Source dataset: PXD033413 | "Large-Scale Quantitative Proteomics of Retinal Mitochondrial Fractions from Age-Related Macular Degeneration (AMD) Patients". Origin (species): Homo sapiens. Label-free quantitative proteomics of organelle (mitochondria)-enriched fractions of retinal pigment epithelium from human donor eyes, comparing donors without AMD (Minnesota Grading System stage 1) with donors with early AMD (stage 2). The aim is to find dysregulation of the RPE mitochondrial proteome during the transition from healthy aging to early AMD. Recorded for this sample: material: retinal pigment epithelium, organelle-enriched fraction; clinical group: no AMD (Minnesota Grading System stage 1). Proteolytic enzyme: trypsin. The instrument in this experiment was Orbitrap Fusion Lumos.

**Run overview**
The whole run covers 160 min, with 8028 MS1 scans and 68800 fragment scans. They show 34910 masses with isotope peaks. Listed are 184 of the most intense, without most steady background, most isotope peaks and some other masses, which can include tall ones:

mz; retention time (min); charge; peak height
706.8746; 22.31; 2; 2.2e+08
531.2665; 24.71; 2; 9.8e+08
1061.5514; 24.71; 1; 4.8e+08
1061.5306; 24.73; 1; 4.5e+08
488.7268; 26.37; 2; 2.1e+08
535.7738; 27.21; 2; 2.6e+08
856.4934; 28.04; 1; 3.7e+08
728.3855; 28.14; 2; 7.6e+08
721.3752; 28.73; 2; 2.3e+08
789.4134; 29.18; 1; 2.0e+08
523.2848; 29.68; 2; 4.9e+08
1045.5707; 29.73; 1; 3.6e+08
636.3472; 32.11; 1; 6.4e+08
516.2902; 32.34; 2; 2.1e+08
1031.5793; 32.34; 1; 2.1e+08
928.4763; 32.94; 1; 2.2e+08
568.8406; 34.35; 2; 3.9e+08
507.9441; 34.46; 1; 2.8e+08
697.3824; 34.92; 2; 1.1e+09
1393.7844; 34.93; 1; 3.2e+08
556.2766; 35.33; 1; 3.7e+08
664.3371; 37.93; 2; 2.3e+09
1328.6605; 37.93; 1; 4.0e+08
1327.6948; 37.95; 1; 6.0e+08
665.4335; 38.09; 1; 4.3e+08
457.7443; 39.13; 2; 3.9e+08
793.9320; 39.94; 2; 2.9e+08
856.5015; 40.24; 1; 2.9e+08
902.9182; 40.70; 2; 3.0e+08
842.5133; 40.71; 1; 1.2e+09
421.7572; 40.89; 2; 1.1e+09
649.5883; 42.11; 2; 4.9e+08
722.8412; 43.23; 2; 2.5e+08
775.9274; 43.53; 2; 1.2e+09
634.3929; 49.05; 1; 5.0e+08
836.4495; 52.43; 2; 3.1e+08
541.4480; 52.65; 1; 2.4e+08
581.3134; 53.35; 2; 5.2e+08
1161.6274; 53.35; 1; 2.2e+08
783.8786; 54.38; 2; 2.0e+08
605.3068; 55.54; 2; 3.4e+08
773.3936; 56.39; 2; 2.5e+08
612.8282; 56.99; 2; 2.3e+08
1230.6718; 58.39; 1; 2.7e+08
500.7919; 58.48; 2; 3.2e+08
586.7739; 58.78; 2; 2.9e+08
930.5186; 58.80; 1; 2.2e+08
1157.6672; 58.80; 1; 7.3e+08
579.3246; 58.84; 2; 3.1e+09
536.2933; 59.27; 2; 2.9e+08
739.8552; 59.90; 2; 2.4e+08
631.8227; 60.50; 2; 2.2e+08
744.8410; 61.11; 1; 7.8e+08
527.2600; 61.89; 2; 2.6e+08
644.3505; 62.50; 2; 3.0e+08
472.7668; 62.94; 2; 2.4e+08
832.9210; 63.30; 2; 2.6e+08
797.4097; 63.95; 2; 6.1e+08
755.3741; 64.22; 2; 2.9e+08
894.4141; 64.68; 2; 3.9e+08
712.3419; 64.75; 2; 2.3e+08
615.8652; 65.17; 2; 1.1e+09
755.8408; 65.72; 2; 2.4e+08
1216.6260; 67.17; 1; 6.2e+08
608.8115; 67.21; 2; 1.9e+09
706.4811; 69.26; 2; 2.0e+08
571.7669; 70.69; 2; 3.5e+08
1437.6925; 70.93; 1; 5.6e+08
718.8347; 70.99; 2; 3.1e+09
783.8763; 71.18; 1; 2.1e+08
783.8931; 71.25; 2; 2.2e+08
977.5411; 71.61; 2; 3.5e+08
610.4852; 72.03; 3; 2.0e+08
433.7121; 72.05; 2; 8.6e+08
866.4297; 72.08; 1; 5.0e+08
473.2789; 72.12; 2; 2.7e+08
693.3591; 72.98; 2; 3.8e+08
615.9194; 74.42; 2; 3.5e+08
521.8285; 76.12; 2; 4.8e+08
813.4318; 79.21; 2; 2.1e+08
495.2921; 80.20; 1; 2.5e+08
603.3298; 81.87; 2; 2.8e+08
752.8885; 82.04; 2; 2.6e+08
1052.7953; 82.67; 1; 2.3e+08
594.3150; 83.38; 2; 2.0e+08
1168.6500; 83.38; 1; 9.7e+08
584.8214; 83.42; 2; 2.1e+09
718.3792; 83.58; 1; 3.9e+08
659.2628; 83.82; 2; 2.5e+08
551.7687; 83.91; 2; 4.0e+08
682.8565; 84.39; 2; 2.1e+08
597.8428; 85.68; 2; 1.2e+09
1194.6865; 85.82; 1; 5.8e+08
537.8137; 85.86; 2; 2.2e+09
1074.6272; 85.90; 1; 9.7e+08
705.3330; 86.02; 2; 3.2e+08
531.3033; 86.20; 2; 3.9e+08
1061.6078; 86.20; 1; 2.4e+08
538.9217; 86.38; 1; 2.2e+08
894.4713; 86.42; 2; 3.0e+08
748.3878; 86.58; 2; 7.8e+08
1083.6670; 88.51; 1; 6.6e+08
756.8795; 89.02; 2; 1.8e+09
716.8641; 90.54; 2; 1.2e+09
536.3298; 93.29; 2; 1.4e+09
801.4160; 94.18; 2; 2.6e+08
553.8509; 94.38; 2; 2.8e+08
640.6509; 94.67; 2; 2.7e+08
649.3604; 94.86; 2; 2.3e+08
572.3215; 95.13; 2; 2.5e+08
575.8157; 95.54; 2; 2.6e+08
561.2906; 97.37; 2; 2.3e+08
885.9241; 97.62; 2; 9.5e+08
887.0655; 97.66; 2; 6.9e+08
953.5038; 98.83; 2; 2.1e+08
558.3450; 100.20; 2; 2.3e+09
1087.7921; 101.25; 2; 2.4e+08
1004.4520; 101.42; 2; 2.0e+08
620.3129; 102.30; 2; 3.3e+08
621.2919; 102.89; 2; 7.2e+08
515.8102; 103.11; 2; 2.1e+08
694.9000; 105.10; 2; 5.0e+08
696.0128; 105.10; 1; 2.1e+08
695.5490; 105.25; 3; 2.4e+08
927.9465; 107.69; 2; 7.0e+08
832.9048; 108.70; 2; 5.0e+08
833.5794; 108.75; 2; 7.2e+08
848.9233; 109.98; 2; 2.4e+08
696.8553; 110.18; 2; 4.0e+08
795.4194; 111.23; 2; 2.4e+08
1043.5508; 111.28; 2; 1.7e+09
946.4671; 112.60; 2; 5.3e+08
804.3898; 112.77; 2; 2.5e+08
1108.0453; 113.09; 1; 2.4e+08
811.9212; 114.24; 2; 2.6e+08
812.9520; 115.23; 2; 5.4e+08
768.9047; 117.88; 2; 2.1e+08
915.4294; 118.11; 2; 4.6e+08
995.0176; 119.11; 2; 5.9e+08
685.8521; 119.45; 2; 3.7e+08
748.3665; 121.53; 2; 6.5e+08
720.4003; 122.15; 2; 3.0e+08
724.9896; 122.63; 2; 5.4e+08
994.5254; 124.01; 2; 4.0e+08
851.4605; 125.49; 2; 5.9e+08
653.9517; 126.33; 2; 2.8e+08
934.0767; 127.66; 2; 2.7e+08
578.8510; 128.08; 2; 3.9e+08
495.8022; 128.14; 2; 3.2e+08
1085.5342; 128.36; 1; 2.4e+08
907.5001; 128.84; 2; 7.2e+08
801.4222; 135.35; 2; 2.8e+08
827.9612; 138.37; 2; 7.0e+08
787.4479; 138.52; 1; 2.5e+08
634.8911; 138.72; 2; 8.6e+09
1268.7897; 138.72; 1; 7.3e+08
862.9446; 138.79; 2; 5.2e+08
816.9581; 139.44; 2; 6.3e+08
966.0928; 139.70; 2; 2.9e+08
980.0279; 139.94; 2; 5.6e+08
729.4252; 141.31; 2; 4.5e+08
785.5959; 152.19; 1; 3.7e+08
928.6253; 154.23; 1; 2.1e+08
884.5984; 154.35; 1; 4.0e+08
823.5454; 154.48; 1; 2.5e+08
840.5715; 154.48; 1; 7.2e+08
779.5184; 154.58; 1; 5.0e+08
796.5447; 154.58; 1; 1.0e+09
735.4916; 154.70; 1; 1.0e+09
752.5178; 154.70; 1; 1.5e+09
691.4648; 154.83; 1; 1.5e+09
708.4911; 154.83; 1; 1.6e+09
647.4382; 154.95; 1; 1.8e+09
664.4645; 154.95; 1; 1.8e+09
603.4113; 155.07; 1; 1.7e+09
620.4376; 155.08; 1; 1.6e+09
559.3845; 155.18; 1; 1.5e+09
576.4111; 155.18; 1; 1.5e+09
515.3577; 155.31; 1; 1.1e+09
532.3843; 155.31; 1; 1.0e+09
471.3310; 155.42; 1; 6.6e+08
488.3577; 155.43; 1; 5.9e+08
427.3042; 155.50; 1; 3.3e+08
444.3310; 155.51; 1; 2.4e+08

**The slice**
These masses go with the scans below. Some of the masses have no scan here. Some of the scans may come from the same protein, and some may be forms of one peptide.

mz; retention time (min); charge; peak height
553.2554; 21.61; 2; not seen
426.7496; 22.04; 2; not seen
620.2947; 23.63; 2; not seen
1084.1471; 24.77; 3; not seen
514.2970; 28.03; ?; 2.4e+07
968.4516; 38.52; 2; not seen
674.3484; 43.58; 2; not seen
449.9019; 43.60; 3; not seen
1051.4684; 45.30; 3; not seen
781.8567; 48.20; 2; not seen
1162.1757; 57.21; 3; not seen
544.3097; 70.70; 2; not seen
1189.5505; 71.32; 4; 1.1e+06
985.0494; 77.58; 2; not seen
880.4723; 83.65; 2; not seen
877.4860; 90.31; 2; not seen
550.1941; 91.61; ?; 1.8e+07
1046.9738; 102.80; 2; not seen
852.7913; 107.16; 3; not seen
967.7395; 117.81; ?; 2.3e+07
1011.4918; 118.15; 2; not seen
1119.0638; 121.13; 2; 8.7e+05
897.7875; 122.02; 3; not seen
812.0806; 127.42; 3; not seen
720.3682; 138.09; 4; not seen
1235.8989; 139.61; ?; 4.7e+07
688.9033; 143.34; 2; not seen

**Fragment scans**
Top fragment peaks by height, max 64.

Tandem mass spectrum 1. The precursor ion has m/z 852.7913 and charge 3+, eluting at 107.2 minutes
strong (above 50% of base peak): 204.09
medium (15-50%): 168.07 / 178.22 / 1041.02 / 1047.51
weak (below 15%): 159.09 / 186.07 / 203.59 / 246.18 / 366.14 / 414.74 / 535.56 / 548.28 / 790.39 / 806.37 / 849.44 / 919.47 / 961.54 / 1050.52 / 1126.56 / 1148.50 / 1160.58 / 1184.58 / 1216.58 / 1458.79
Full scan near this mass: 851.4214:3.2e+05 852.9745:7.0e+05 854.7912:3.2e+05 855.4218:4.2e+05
Leading candidate: RLYDEEIQILNAHISDTSVIVK
Confidence: 0.90
Fragment ions:
| m/z | ion |
|---|---|
| 246.18 | y2 |
| 548.28 | b4 |
| 806.37 | b6 |
| 919.47 | b7 |
| 961.54 | y9 |
| 1041.02 | b18-H2O++ |
| 1047.51 | b8 |
| 1160.58 | b9 |

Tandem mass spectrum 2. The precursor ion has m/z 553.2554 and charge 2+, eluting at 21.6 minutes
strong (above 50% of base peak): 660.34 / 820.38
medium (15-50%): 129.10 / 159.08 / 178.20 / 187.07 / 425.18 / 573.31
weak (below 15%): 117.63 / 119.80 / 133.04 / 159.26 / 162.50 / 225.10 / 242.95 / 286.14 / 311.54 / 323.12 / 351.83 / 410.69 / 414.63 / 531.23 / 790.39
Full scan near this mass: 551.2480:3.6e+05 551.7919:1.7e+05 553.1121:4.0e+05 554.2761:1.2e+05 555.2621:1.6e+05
Leading candidate: DAVC[Carbamidomethyl]SGQAAAR
Confidence: 0.90
Fragment ions:
| m/z | ion |
|---|---|
| 133.04 | imm(C(cam)) |
| 159.08 | a2 |
| 187.07 | b2 |
| 286.14 | b3 |
| 410.69 | y8++ |
| 573.31 | y6 |
| 660.34 | y7 |
| 820.38 | y8 |

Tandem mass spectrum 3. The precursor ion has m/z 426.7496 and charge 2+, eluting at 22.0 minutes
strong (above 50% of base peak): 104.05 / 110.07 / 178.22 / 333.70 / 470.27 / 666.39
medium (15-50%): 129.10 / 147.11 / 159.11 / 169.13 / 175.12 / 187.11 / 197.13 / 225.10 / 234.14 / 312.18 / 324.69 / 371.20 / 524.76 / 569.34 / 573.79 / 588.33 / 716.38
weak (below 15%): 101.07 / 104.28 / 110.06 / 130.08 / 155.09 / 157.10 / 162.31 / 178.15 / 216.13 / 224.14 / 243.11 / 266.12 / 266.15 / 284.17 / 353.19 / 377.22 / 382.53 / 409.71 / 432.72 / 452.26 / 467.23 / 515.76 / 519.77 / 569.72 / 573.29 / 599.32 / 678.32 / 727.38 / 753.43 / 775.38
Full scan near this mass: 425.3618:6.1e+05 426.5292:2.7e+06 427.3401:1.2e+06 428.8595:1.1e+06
Leading candidate: VSPVVSHK
Confidence: 0.99
Fragment ions:
| m/z | ion |
|---|---|
| 110.07 | imm(H) |
| 129.10 | y1-H2O |
| 130.08 | y1-NH3 |
| 147.11 | y1 |
| 159.11 | a2 |
| 169.13 | int(PV-CO) |
| 187.11 | b2 |
| 197.13 | int(PV) |
| 225.10 | int(SH) |
| 284.17 | y2 |
| 324.69 | y6-H2O++ |
| 333.70 | y6++ |
| 353.19 | y3-H2O |
| 371.20 | y3 |
| 377.22 | y7++ |
| 452.26 | y4-H2O |
| 470.27 | y4 |
| 666.39 | y6 |
| 753.43 | y7 |

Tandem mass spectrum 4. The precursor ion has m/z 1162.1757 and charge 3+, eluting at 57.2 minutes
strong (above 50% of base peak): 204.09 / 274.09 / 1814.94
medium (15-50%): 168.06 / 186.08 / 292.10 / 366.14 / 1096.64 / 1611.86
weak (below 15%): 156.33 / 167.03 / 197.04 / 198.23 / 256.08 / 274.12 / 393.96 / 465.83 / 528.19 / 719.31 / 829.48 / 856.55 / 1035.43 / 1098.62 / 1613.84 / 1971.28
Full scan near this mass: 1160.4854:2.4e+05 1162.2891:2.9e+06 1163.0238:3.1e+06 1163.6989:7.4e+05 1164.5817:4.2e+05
Leading candidate: no reliable match

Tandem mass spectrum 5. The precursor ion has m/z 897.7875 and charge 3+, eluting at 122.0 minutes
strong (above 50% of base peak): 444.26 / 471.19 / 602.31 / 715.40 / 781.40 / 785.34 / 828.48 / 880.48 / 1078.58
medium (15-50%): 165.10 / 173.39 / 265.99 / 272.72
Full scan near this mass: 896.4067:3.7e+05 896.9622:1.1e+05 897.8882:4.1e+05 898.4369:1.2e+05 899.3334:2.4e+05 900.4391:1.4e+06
Leading candidate: HVASC[Carbamidomethyl]LLVSDTSTELSYILPSEAAK
Confidence: 0.90
Fragment ions:
| m/z | ion |
|---|---|
| 602.31 | y6 |
| 715.40 | y7 |
| 781.40 | b7 |
| 828.48 | y8 |
| 880.48 | b8 |
| 1078.58 | y10 |

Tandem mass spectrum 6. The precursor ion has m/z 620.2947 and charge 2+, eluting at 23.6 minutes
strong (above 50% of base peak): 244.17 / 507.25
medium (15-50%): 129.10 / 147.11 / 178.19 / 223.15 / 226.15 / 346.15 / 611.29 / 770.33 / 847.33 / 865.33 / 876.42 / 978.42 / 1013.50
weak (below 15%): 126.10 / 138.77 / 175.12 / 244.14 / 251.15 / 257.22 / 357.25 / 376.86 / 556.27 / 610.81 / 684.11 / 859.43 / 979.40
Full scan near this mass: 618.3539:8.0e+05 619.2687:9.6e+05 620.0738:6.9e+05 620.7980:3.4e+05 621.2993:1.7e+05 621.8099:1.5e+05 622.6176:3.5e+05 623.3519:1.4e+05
Leading candidate: EPHSSDTELPK
Confidence: 0.99
Fragment ions:
| m/z | ion |
|---|---|
| 129.10 | y1-H2O |
| 147.11 | y1 |
| 226.15 | y2-H2O |
| 244.17 | y2 |
| 346.15 | b3-H2O |
| 357.25 | y3 |
| 507.25 | y9++ |
| 611.29 | prec-H2O++ |
| 865.33 | b8-H2O |
| 876.42 | y8 |
| 978.42 | b9-H2O |
| 1013.50 | y9 |

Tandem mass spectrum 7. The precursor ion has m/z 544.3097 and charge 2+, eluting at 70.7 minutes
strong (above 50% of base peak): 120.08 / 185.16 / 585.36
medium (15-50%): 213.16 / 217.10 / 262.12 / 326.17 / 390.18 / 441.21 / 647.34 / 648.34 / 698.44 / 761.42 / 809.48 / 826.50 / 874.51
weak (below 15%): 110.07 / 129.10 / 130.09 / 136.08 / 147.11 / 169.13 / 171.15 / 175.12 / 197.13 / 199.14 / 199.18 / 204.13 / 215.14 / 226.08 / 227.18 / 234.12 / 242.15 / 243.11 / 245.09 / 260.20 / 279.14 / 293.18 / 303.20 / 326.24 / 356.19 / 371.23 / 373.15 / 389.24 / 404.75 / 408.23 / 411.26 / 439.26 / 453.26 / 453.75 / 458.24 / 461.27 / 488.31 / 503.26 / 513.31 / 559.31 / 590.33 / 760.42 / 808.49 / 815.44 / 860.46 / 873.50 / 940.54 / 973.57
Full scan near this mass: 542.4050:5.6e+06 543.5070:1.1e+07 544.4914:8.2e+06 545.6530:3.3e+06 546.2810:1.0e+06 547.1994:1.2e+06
Leading candidate: FNQLPVELK
Confidence: 0.99
Fragment ions:
| m/z | ion |
|---|---|
| 120.08 | imm(F) |
| 129.10 | y1-H2O |
| 130.09 | y1-NH3 |
| 147.11 | y1 |
| 169.13 | int(PV-CO) |
| 197.13 | int(PV) |
| 234.12 | a2 |
| 242.15 | int(QL) |
| 243.11 | int(NQ) |
| 245.09 | b2-NH3 |
| 260.20 | y2 |
| 262.12 | b2 |
| 293.18 | y5++ |
| 326.17 | int(PVE) |
| 356.19 | int(NQL) |
| 371.23 | y3-H2O |
| 373.15 | b3-NH3 |
| 389.24 | y3 |
| 390.18 | b3 |
| 404.75 | y7-H2O++ |
| 439.26 | int(LPVE) |
| 488.31 | y4 |
| 503.26 | b4 |
| 585.36 | y5 |
| 698.44 | y6 |
| 808.49 | y7-H2O |
| 809.48 | y7-NH3 |
| 826.50 | y7 |
| 940.54 | y8 |

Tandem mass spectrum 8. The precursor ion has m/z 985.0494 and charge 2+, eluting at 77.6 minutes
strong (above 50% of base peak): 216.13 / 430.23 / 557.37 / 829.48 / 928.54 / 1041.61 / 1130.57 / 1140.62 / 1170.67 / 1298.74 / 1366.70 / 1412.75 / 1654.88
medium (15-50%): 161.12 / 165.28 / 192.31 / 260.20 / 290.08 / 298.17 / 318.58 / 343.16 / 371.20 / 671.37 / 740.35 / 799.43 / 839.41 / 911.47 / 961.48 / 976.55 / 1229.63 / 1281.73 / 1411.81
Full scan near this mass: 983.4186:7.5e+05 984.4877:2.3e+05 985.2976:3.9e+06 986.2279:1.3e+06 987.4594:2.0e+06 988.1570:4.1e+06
Leading candidate: SKVDQIQEIVTGNPTVIK
Confidence: 0.99
Fragment ions:
| m/z | ion |
|---|---|
| 216.13 | b2 |
| 260.20 | y2 |
| 298.17 | b3-NH3 |
| 343.16 | int(VDQ) |
| 430.23 | b4 |
| 557.37 | y5 |
| 671.37 | b6 |
| 799.43 | b7 |
| 829.48 | y8 |
| 928.54 | y9 |
| 976.55 | prec-NH3++ |
| 1041.61 | y10 |
| 1140.62 | b10 |
| 1170.67 | y11 |
| 1281.73 | y12-NH3 |
| 1298.74 | y12 |
| 1411.81 | y13 |
| 1412.75 | b13 |
| 1654.88 | y15 |

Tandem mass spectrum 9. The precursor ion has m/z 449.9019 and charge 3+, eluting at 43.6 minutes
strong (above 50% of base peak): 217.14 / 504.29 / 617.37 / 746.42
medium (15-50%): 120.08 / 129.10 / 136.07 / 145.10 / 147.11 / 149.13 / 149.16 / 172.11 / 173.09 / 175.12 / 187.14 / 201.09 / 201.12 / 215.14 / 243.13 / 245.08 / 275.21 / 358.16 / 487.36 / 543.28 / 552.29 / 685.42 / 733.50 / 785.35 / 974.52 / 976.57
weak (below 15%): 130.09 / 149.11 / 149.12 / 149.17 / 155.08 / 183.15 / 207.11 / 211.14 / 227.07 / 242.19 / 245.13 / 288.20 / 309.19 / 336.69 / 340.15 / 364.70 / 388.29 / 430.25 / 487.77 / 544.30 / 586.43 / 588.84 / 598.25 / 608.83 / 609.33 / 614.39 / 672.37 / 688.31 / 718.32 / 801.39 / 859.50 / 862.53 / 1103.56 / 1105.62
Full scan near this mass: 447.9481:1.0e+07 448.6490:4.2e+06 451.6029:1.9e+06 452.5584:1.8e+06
Leading candidate: MIEDLELSNKR
Confidence: 0.99
Fragment ions:
| m/z | ion |
|---|---|
| 175.12 | y1 |
| 217.14 | a2 |
| 245.13 | b2 |
| 309.19 | y5++ |
| 340.15 | int(IED-H2O) |
| 358.16 | int(IED) |
| 364.70 | y6-H2O++ |
| 430.25 | y7++ |
| 487.77 | y8++ |
| 504.29 | y4 |
| 543.28 | y9-H2O++ |
| 552.29 | y9++ |
| 608.83 | y10++ |
| 617.37 | y5 |
| 746.42 | y6 |
| 859.50 | y7 |
| 974.52 | y8 |
| 1103.56 | y9 |
Probably mixed in: ATAENEFVVLKK (3+), giving y1 147.11, b2 173.09, y2 275.21, y3 388.29, y4 487.36, y5 586.43, y6 733.50, y7 862.53, y9 1105.62

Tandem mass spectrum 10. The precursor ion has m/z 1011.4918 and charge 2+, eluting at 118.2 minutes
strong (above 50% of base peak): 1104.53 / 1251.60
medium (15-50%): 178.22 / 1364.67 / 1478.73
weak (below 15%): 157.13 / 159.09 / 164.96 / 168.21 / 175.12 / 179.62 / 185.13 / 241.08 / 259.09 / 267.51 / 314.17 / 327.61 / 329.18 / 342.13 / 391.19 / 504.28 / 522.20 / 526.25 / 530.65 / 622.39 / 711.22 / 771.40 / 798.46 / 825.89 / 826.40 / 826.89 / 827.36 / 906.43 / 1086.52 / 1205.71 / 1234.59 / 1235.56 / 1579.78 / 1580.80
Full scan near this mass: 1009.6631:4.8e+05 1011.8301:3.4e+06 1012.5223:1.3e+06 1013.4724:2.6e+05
Leading candidate: LAEETNIFPTSWELSER
Confidence: 0.99
Fragment ions:
| m/z | ion |
|---|---|
| 157.13 | a2 |
| 159.09 | imm(W) |
| 175.12 | y1 |
| 185.13 | b2 |
| 241.08 | int(EE-H2O) |
| 259.09 | int(EE) |
| 314.17 | b3 |
| 329.18 | int(TNI) |
| 391.19 | y3 |
| 504.28 | y4 |
| 526.25 | b5-H2O |
| 771.40 | b7 |
| 906.43 | y7 |
| 1086.52 | y9-H2O |
| 1104.53 | y9 |
| 1251.60 | y10 |
| 1364.67 | y11 |
| 1478.73 | y12 |
| 1579.78 | y13 |
| 1580.80 | y13 M+1 |

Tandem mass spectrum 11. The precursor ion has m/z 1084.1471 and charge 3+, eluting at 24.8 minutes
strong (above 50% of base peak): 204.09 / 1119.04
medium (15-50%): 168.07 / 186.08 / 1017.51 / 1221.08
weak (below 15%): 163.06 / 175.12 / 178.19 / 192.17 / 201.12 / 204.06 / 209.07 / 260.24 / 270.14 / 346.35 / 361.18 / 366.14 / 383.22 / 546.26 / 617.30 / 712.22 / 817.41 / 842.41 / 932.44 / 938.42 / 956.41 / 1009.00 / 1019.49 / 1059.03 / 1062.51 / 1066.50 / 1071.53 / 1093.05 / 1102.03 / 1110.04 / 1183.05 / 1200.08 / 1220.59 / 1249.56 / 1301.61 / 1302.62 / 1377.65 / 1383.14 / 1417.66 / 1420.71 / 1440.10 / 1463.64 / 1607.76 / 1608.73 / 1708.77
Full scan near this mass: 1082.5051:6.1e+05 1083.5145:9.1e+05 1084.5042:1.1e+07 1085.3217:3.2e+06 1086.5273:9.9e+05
Leading candidate: ISSLQTTEKN[Glycan:HexNAc2Hex5]DTVAGQGER
Confidence: 0.90
Fragment ions:
| m/z | ion |
|---|---|
| 168.07 | HexNAc-2H2O oxonium |
| 175.12 | y1 |
| 186.08 | HexNAc-H2O oxonium |
| 201.12 | b2 |
| 204.09 | HexNAc oxonium |
| 270.14 | b3-H2O |
| 361.18 | y3 |
| 366.14 | HexHexNAc oxonium |
| 546.26 | y5 |
| 617.30 | y6 |
| 817.41 | y8 |
| 842.41 | b8-H2O |
| 932.44 | y9 |
| 1017.51 | Y0++ |
| 1119.04 | Y1++ |
| 1220.59 | Y2++ |
| 1221.08 | Y2++ M+1 |
| 1301.61 | b12-NH3 |
| 1302.62 | b12-NH3 M+1 |

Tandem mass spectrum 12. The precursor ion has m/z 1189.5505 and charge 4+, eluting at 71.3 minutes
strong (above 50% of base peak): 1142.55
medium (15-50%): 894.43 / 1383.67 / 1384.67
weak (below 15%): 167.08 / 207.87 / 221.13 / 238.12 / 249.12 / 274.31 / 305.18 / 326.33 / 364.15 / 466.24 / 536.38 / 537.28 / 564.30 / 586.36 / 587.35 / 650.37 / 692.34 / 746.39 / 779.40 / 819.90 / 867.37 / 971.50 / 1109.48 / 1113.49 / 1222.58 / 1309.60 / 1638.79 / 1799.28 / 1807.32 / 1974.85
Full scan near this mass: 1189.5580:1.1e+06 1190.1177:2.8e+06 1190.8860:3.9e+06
Leading candidate: unknown

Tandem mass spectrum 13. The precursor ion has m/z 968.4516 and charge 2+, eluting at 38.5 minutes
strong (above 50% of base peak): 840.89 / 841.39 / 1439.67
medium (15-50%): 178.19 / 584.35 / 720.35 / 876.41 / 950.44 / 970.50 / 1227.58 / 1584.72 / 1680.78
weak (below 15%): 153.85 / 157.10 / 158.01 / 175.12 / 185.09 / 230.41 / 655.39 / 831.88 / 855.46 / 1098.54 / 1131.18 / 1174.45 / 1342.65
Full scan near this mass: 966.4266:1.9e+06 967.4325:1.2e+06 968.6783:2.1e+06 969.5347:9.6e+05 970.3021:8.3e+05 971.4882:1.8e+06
Leading candidate: SPAPGSPDEEGGAEAPAAGIR
Confidence: 0.90
Fragment ions:
| m/z | ion |
|---|---|
| 157.10 | a2 |
| 175.12 | y1 |
| 185.09 | b2 |
| 584.35 | y6 |
| 655.39 | y7 |
| 720.35 | y15++ |
| 831.88 | y18-H2O++ |
| 840.89 | y18++ |
| 841.39 | y18++ M+1 |
| 855.46 | y9 |
| 876.41 | y19++ |
| 1098.54 | y12 |
| 1227.58 | y13 |
| 1439.67 | y15 |
| 1680.78 | y18 |

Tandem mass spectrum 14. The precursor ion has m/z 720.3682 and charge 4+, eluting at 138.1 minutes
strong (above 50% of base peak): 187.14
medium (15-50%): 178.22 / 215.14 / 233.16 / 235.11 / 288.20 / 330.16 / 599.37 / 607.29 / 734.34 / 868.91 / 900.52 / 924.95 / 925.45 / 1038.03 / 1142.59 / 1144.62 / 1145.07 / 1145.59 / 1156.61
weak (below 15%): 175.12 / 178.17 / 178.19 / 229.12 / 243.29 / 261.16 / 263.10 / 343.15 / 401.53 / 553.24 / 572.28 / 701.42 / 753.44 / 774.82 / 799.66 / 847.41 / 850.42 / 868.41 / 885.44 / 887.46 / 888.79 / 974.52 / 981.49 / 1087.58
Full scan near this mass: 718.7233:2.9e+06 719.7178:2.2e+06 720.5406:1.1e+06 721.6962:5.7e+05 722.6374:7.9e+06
Leading candidate: TLDFIDVLLLSKDEDGKELSDEDIR
Confidence: 0.99
Fragment ions:
| m/z | ion |
|---|---|
| 175.12 | y1 |
| 187.14 | a2 |
| 215.14 | b2 |
| 229.12 | int(LD) |
| 233.16 | int(FI-CO) |
| 235.11 | int(DF-CO) |
| 261.16 | int(FI) |
| 263.10 | int(DF) |
| 288.20 | y2 |
| 330.16 | b3 |
| 572.28 | y10-H2O++ |
| 734.34 | y6 |
| 847.41 | y7 |
| 868.41 | y15++ |
| 868.91 | y15++ M+1 |
| 888.79 | y23+++ |
| 924.95 | y16++ |
| 925.45 | y16++ M+1 |
| 981.49 | y17++ |
| 1038.03 | y18++ |
| 1087.58 | y19++ |
| 1145.07 | y20++ |

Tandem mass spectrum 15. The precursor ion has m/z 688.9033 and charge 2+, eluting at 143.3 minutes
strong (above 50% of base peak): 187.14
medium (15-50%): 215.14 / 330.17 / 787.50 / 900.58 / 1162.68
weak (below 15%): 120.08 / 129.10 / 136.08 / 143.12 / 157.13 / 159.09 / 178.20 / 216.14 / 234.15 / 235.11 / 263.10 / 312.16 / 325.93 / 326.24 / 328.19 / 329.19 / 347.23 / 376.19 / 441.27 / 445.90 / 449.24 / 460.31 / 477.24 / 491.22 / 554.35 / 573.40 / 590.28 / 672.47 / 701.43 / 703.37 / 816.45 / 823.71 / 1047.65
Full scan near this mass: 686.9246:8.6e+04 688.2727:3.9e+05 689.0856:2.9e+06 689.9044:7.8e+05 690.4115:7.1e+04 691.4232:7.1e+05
Leading candidate: TLDFIDVLLLSK
Confidence: 0.99
Fragment ions:
| m/z | ion |
|---|---|
| 120.08 | imm(F) |
| 129.10 | y1-H2O |
| 187.14 | a2 |
| 215.14 | b2 |
| 216.14 | y2-H2O |
| 234.15 | y2 |
| 235.11 | int(DF-CO) |
| 263.10 | int(DF) |
| 312.16 | b3-H2O |
| 328.19 | int(IDV) |
| 330.17 | b3 |
| 347.23 | y3 |
| 376.19 | int(LDF) |
| 441.27 | int(IDVL) |
| 460.31 | y4 |
| 477.24 | b4 |
| 491.22 | int(DFID) |
| 573.40 | y5 |
| 672.47 | y6 |
| 787.50 | y7 |
| 900.58 | y8 |
| 1047.65 | y9 |
| 1162.68 | y10 |

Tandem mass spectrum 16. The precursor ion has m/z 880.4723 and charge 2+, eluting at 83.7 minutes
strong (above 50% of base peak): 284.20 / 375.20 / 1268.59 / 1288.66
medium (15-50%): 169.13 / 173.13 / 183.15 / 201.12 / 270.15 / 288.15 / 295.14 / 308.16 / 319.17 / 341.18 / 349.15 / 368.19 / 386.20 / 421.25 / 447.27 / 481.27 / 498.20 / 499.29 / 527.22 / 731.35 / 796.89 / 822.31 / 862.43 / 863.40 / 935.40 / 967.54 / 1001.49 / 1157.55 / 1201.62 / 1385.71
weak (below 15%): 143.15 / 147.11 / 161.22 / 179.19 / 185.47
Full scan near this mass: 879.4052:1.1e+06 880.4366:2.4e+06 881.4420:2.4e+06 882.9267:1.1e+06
Leading candidate: SLSALSAYHTGLIAPMK
Confidence: 0.90
Fragment ions:
| m/z | ion |
|---|---|
| 147.11 | y1 |
| 173.13 | a2 |
| 201.12 | b2 |
| 270.15 | b3-H2O |
| 284.20 | int(GLI) |
| 288.15 | b3 |
| 341.18 | b4-H2O |
| 375.20 | y3 |
| 967.54 | y9 |
| 1201.62 | b12 |
| 1288.66 | y12 |

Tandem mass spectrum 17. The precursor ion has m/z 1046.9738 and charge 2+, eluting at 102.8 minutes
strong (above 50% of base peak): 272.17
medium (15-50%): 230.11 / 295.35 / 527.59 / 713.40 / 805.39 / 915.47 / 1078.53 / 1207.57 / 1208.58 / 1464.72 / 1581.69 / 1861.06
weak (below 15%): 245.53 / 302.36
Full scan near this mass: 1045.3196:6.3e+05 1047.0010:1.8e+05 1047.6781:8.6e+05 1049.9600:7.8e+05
Leading candidate: AYSFC[Carbamidomethyl]GTVEYMAPEVVNR
Confidence: 0.90
Fragment ions:
| m/z | ion |
|---|---|
| 713.40 | y6 |
| 915.47 | y8 |
| 1078.53 | y9 |
| 1207.57 | y10 |
| 1464.72 | y13 |

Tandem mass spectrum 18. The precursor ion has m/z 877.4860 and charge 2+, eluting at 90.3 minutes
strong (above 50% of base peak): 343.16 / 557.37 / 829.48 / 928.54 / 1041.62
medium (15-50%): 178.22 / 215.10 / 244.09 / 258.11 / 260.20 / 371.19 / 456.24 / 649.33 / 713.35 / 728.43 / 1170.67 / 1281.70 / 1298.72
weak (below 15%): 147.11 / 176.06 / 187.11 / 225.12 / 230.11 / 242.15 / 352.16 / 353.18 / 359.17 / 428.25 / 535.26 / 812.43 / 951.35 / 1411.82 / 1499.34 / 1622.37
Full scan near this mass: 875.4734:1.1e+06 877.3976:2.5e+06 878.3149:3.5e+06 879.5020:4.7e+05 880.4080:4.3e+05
Against scan 8, the neutral mass is about 215.13 Da lighter. Shared peaks include that scan's y2, y5, y8, y9, y10, y11, y12 and y13. Moved by the same mass: scan 8's b4 to 215.10 (b2 here), b6 to 456.24 (b4 here).
Leading candidate: VDQIQEIVTGNPTVIK
Confidence: 0.99
Fragment ions:
| m/z | ion |
|---|---|
| 147.11 | y1 |
| 187.11 | a2 |
| 215.10 | b2 |
| 230.11 | int(QE-CO) |
| 242.15 | int(QI) |
| 244.09 | int(DQ) |
| 258.11 | int(QE) |
| 260.20 | y2 |
| 343.16 | b3 |
| 371.19 | int(IQE) |
| 428.25 | a4 |
| 456.24 | b4 |
| 557.37 | y5 |
| 713.35 | b6 |
| 728.43 | y7 |
| 829.48 | y8 |
| 928.54 | y9 |
| 1041.62 | y10 |
| 1170.67 | y11 |
| 1281.70 | y12-NH3 |
| 1298.72 | y12 |
| 1411.82 | y13 |

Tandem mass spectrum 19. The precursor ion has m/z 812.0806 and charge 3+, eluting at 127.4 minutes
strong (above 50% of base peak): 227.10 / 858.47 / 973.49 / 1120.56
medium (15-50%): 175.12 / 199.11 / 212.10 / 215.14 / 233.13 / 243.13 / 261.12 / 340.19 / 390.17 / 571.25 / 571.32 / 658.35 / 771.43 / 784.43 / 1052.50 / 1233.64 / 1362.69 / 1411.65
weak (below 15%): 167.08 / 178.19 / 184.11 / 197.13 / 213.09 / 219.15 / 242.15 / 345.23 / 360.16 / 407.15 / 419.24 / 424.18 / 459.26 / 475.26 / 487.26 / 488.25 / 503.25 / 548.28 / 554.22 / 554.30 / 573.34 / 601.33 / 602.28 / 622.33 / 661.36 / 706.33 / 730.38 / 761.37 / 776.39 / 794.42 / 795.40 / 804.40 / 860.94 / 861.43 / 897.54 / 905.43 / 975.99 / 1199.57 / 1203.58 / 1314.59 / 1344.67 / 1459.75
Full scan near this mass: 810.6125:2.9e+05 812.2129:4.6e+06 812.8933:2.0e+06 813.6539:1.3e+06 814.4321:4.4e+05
Leading candidate: ELLQTELSGFLDAQKDVDAVDK
Confidence: 0.90
Fragment ions:
| m/z | ion |
|---|---|
| 215.14 | a2 |
| 243.13 | b2 |
| 761.37 | y7 |
| 804.40 | y15++ |
| 860.94 | y16++ |
| 975.99 | y18++ |
| 1203.58 | y11 |

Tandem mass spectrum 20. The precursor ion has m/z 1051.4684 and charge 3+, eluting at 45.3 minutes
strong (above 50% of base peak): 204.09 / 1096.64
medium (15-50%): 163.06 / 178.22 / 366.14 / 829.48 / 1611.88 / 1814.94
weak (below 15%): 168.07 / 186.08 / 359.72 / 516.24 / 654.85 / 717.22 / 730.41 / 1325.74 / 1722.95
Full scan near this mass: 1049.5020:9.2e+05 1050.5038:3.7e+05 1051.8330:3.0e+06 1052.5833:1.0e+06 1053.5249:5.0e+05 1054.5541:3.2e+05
Leading candidate: AN[Glycan:HexNAc2Hex7]TTQPGIVEGGQVLK
Confidence: 0.90
Fragment ions:
| m/z | ion |
|---|---|
| 168.07 | HexNAc-2H2O oxonium |
| 186.08 | HexNAc-H2O oxonium |
| 204.09 | HexNAc oxonium |
| 366.14 | HexHexNAc oxonium |
| 516.24 | b5 |
| 730.41 | y7 |
| 829.48 | y8 |
| 1096.64 | y11 |
| 1325.74 | y13 |
| 1611.88 | Y0 |
| 1814.94 | Y1 |

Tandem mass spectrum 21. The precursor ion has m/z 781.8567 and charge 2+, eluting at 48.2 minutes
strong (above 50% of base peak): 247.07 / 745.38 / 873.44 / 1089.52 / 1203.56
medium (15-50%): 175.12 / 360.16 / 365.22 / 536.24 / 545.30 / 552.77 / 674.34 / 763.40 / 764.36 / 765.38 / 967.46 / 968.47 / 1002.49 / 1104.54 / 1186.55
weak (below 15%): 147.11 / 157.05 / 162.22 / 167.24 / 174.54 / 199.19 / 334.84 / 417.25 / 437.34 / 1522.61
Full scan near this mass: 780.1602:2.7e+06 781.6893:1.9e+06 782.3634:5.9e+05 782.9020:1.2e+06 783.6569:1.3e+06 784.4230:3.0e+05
Leading candidate: MDLNSEQAEQLER
Confidence: 0.99
Fragment ions:
| m/z | ion |
|---|---|
| 175.12 | y1 |
| 247.07 | b2 |
| 360.16 | b3 |
| 417.25 | y3 |
| 545.30 | y4 |
| 674.34 | y5 |
| 745.38 | y6 |
| 873.44 | y7 |
| 1002.49 | y8 |
| 1089.52 | y9 |
| 1186.55 | y10-NH3 |
| 1203.56 | y10 |

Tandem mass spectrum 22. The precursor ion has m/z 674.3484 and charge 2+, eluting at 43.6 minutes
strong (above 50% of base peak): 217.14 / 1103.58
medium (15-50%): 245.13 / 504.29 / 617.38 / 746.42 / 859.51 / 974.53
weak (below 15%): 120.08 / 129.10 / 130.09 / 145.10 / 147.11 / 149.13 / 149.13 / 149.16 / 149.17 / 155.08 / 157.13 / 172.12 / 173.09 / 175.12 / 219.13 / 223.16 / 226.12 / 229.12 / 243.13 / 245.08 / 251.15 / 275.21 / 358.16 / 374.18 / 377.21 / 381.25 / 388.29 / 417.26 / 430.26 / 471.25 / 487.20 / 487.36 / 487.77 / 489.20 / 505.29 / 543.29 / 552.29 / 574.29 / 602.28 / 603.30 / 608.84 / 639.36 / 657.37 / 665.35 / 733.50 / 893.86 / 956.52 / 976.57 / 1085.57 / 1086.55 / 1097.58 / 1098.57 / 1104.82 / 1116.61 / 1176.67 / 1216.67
The same neutral mass as scan 9, at another charge and at about the same time. The peaks in common include scan 9's y6, y7, y7++, y8, y8++, y9, y9++ and y10++.
Leading candidate: MIEDLELSNKR
Confidence: 0.99
Fragment ions:
| m/z | ion |
|---|---|
| 175.12 | y1 |
| 217.14 | a2 |
| 229.12 | int(DL) |
| 243.13 | int(IE) |
| 245.08 | int(ED) |
| 245.13 | b2 |
| 358.16 | int(IED) |
| 374.18 | b3 |
| 417.26 | y3 |
| 430.26 | y7++ |
| 471.25 | int(IEDL) |
| 487.20 | int(EDLE) |
| 487.77 | y8++ |
| 489.20 | b4 |
| 504.29 | y4 |
| 543.29 | y9-H2O++ |
| 552.29 | y9++ |
| 574.29 | a5 |
| 602.28 | b5 |
| 608.84 | y10++ |
| 617.38 | y5 |
| 665.35 | prec-H2O++ |
| 746.42 | y6 |
| 859.51 | y7 |
| 956.52 | y8-H2O |
| 974.53 | y8 |
| 1085.57 | y9-H2O |
| 1086.55 | y9-NH3 |
| 1103.58 | y9 |
| 1216.67 | y10 |

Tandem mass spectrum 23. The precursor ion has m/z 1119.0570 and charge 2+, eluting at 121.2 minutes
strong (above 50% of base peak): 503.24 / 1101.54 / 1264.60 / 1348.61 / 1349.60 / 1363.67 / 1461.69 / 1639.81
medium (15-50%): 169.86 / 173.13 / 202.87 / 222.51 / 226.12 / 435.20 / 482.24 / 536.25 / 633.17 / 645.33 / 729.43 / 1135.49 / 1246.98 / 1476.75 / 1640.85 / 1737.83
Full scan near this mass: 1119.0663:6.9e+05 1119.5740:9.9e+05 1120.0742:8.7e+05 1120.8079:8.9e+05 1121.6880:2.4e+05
Leading candidate: SLGELYILNVNDIQETC[Carbamidomethyl]QK
Confidence: 0.90
Fragment ions:
| m/z | ion |
|---|---|
| 173.13 | a2 |
| 435.20 | y3 |
| 536.25 | y4 |
| 645.33 | b6-H2O |
| 1135.49 | y9 |
| 1348.61 | y11 |
| 1461.69 | y12 |
| 1737.83 | y14 |
Probably mixed in: GSVAGGAVYLVYDQELLGPSDK (2+), giving y5 503.24, y10 1101.54, y11 1264.60, y12 1363.67, y13 1476.75, y14 1639.81

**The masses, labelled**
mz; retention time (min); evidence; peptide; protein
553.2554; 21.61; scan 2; DAVC[Carbamidomethyl]SGQAAAR; ABCA2
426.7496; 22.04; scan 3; VSPVVSHK; ITGAV
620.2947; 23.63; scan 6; EPHSSDTELPK; HSPA13
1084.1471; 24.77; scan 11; ISSLQTTEKN[Glycan:HexNAc2Hex5]DTVAGQGER; ITGAV
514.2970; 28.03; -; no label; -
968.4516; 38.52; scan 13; SPAPGSPDEEGGAEAPAAGIR; SYNM
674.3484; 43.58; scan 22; MIEDLELSNKR; ABCA2
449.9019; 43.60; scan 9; MIEDLELSNKR; ABCA2
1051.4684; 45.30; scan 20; AN[Glycan:HexNAc2Hex7]TTQPGIVEGGQVLK; ITGAV
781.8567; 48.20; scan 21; MDLNSEQAEQLER; FAM98B
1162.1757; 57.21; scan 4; no label; -
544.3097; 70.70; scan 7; FNQLPVELK; ABHD10
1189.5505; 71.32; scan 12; no label; -
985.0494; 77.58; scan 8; SKVDQIQEIVTGNPTVIK; IQGAP1
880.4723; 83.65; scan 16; SLSALSAYHTGLIAPMK; WDR59
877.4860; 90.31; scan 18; VDQIQEIVTGNPTVIK; IQGAP1
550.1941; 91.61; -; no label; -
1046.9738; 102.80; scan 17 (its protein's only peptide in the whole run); AYSFC[Carbamidomethyl]GTVEYMAPEVVNR; RPS6KA6 (or a close relative) (rests on one peptide)
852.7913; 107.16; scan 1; RLYDEEIQILNAHISDTSVIVK; -
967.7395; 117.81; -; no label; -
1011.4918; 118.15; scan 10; LAEETNIFPTSWELSER; MREG
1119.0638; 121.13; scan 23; SLGELYILNVNDIQETC[Carbamidomethyl]QK; WDR59
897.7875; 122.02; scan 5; HVASC[Carbamidomethyl]LLVSDTSTELSYILPSEAAK; ABCA2
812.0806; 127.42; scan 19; ELLQTELSGFLDAQKDVDAVDK; S100A1
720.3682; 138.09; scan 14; TLDFIDVLLLSKDEDGKELSDEDIR; CYP4F11
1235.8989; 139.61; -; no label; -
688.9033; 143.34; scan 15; TLDFIDVLLLSK; CYP4F11 (or a close relative)

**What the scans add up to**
- Scans 2, 5, 9 and 22: 3 peptides of ATP-binding cassette sub-family A member 2 (ABCA2, Q9BZC7). These scans cover residues 265-275, 1106-1116 and 1260-1284 of its 2435 residues.
- Scans 3, 11 and 20: 3 peptides of Integrin alpha-V (ITGAV, P06756). These scans cover residues 73-88, 756-763 and 865-883 of its 1048 residues.
- Scans 8 and 18: 2 peptides of Ras GTPase-activating-like protein IQGAP1 (IQGAP1, P46940). These scans cover residues 1036-1053 of its 1657 residues.
- Scans 14 and 15: 2 peptides of Cytochrome P450 4F11 (CYP4F11, Q9HBI6). These scans cover residues 295-319 of its 524 residues. 1 of the peptides could also come from a close relative.
- Scans 16 and 23: 2 peptides of GATOR2 complex protein WDR59 (WDR59, Q6PJI9). These scans cover residues 572-588 and 661-679 of its 974 residues.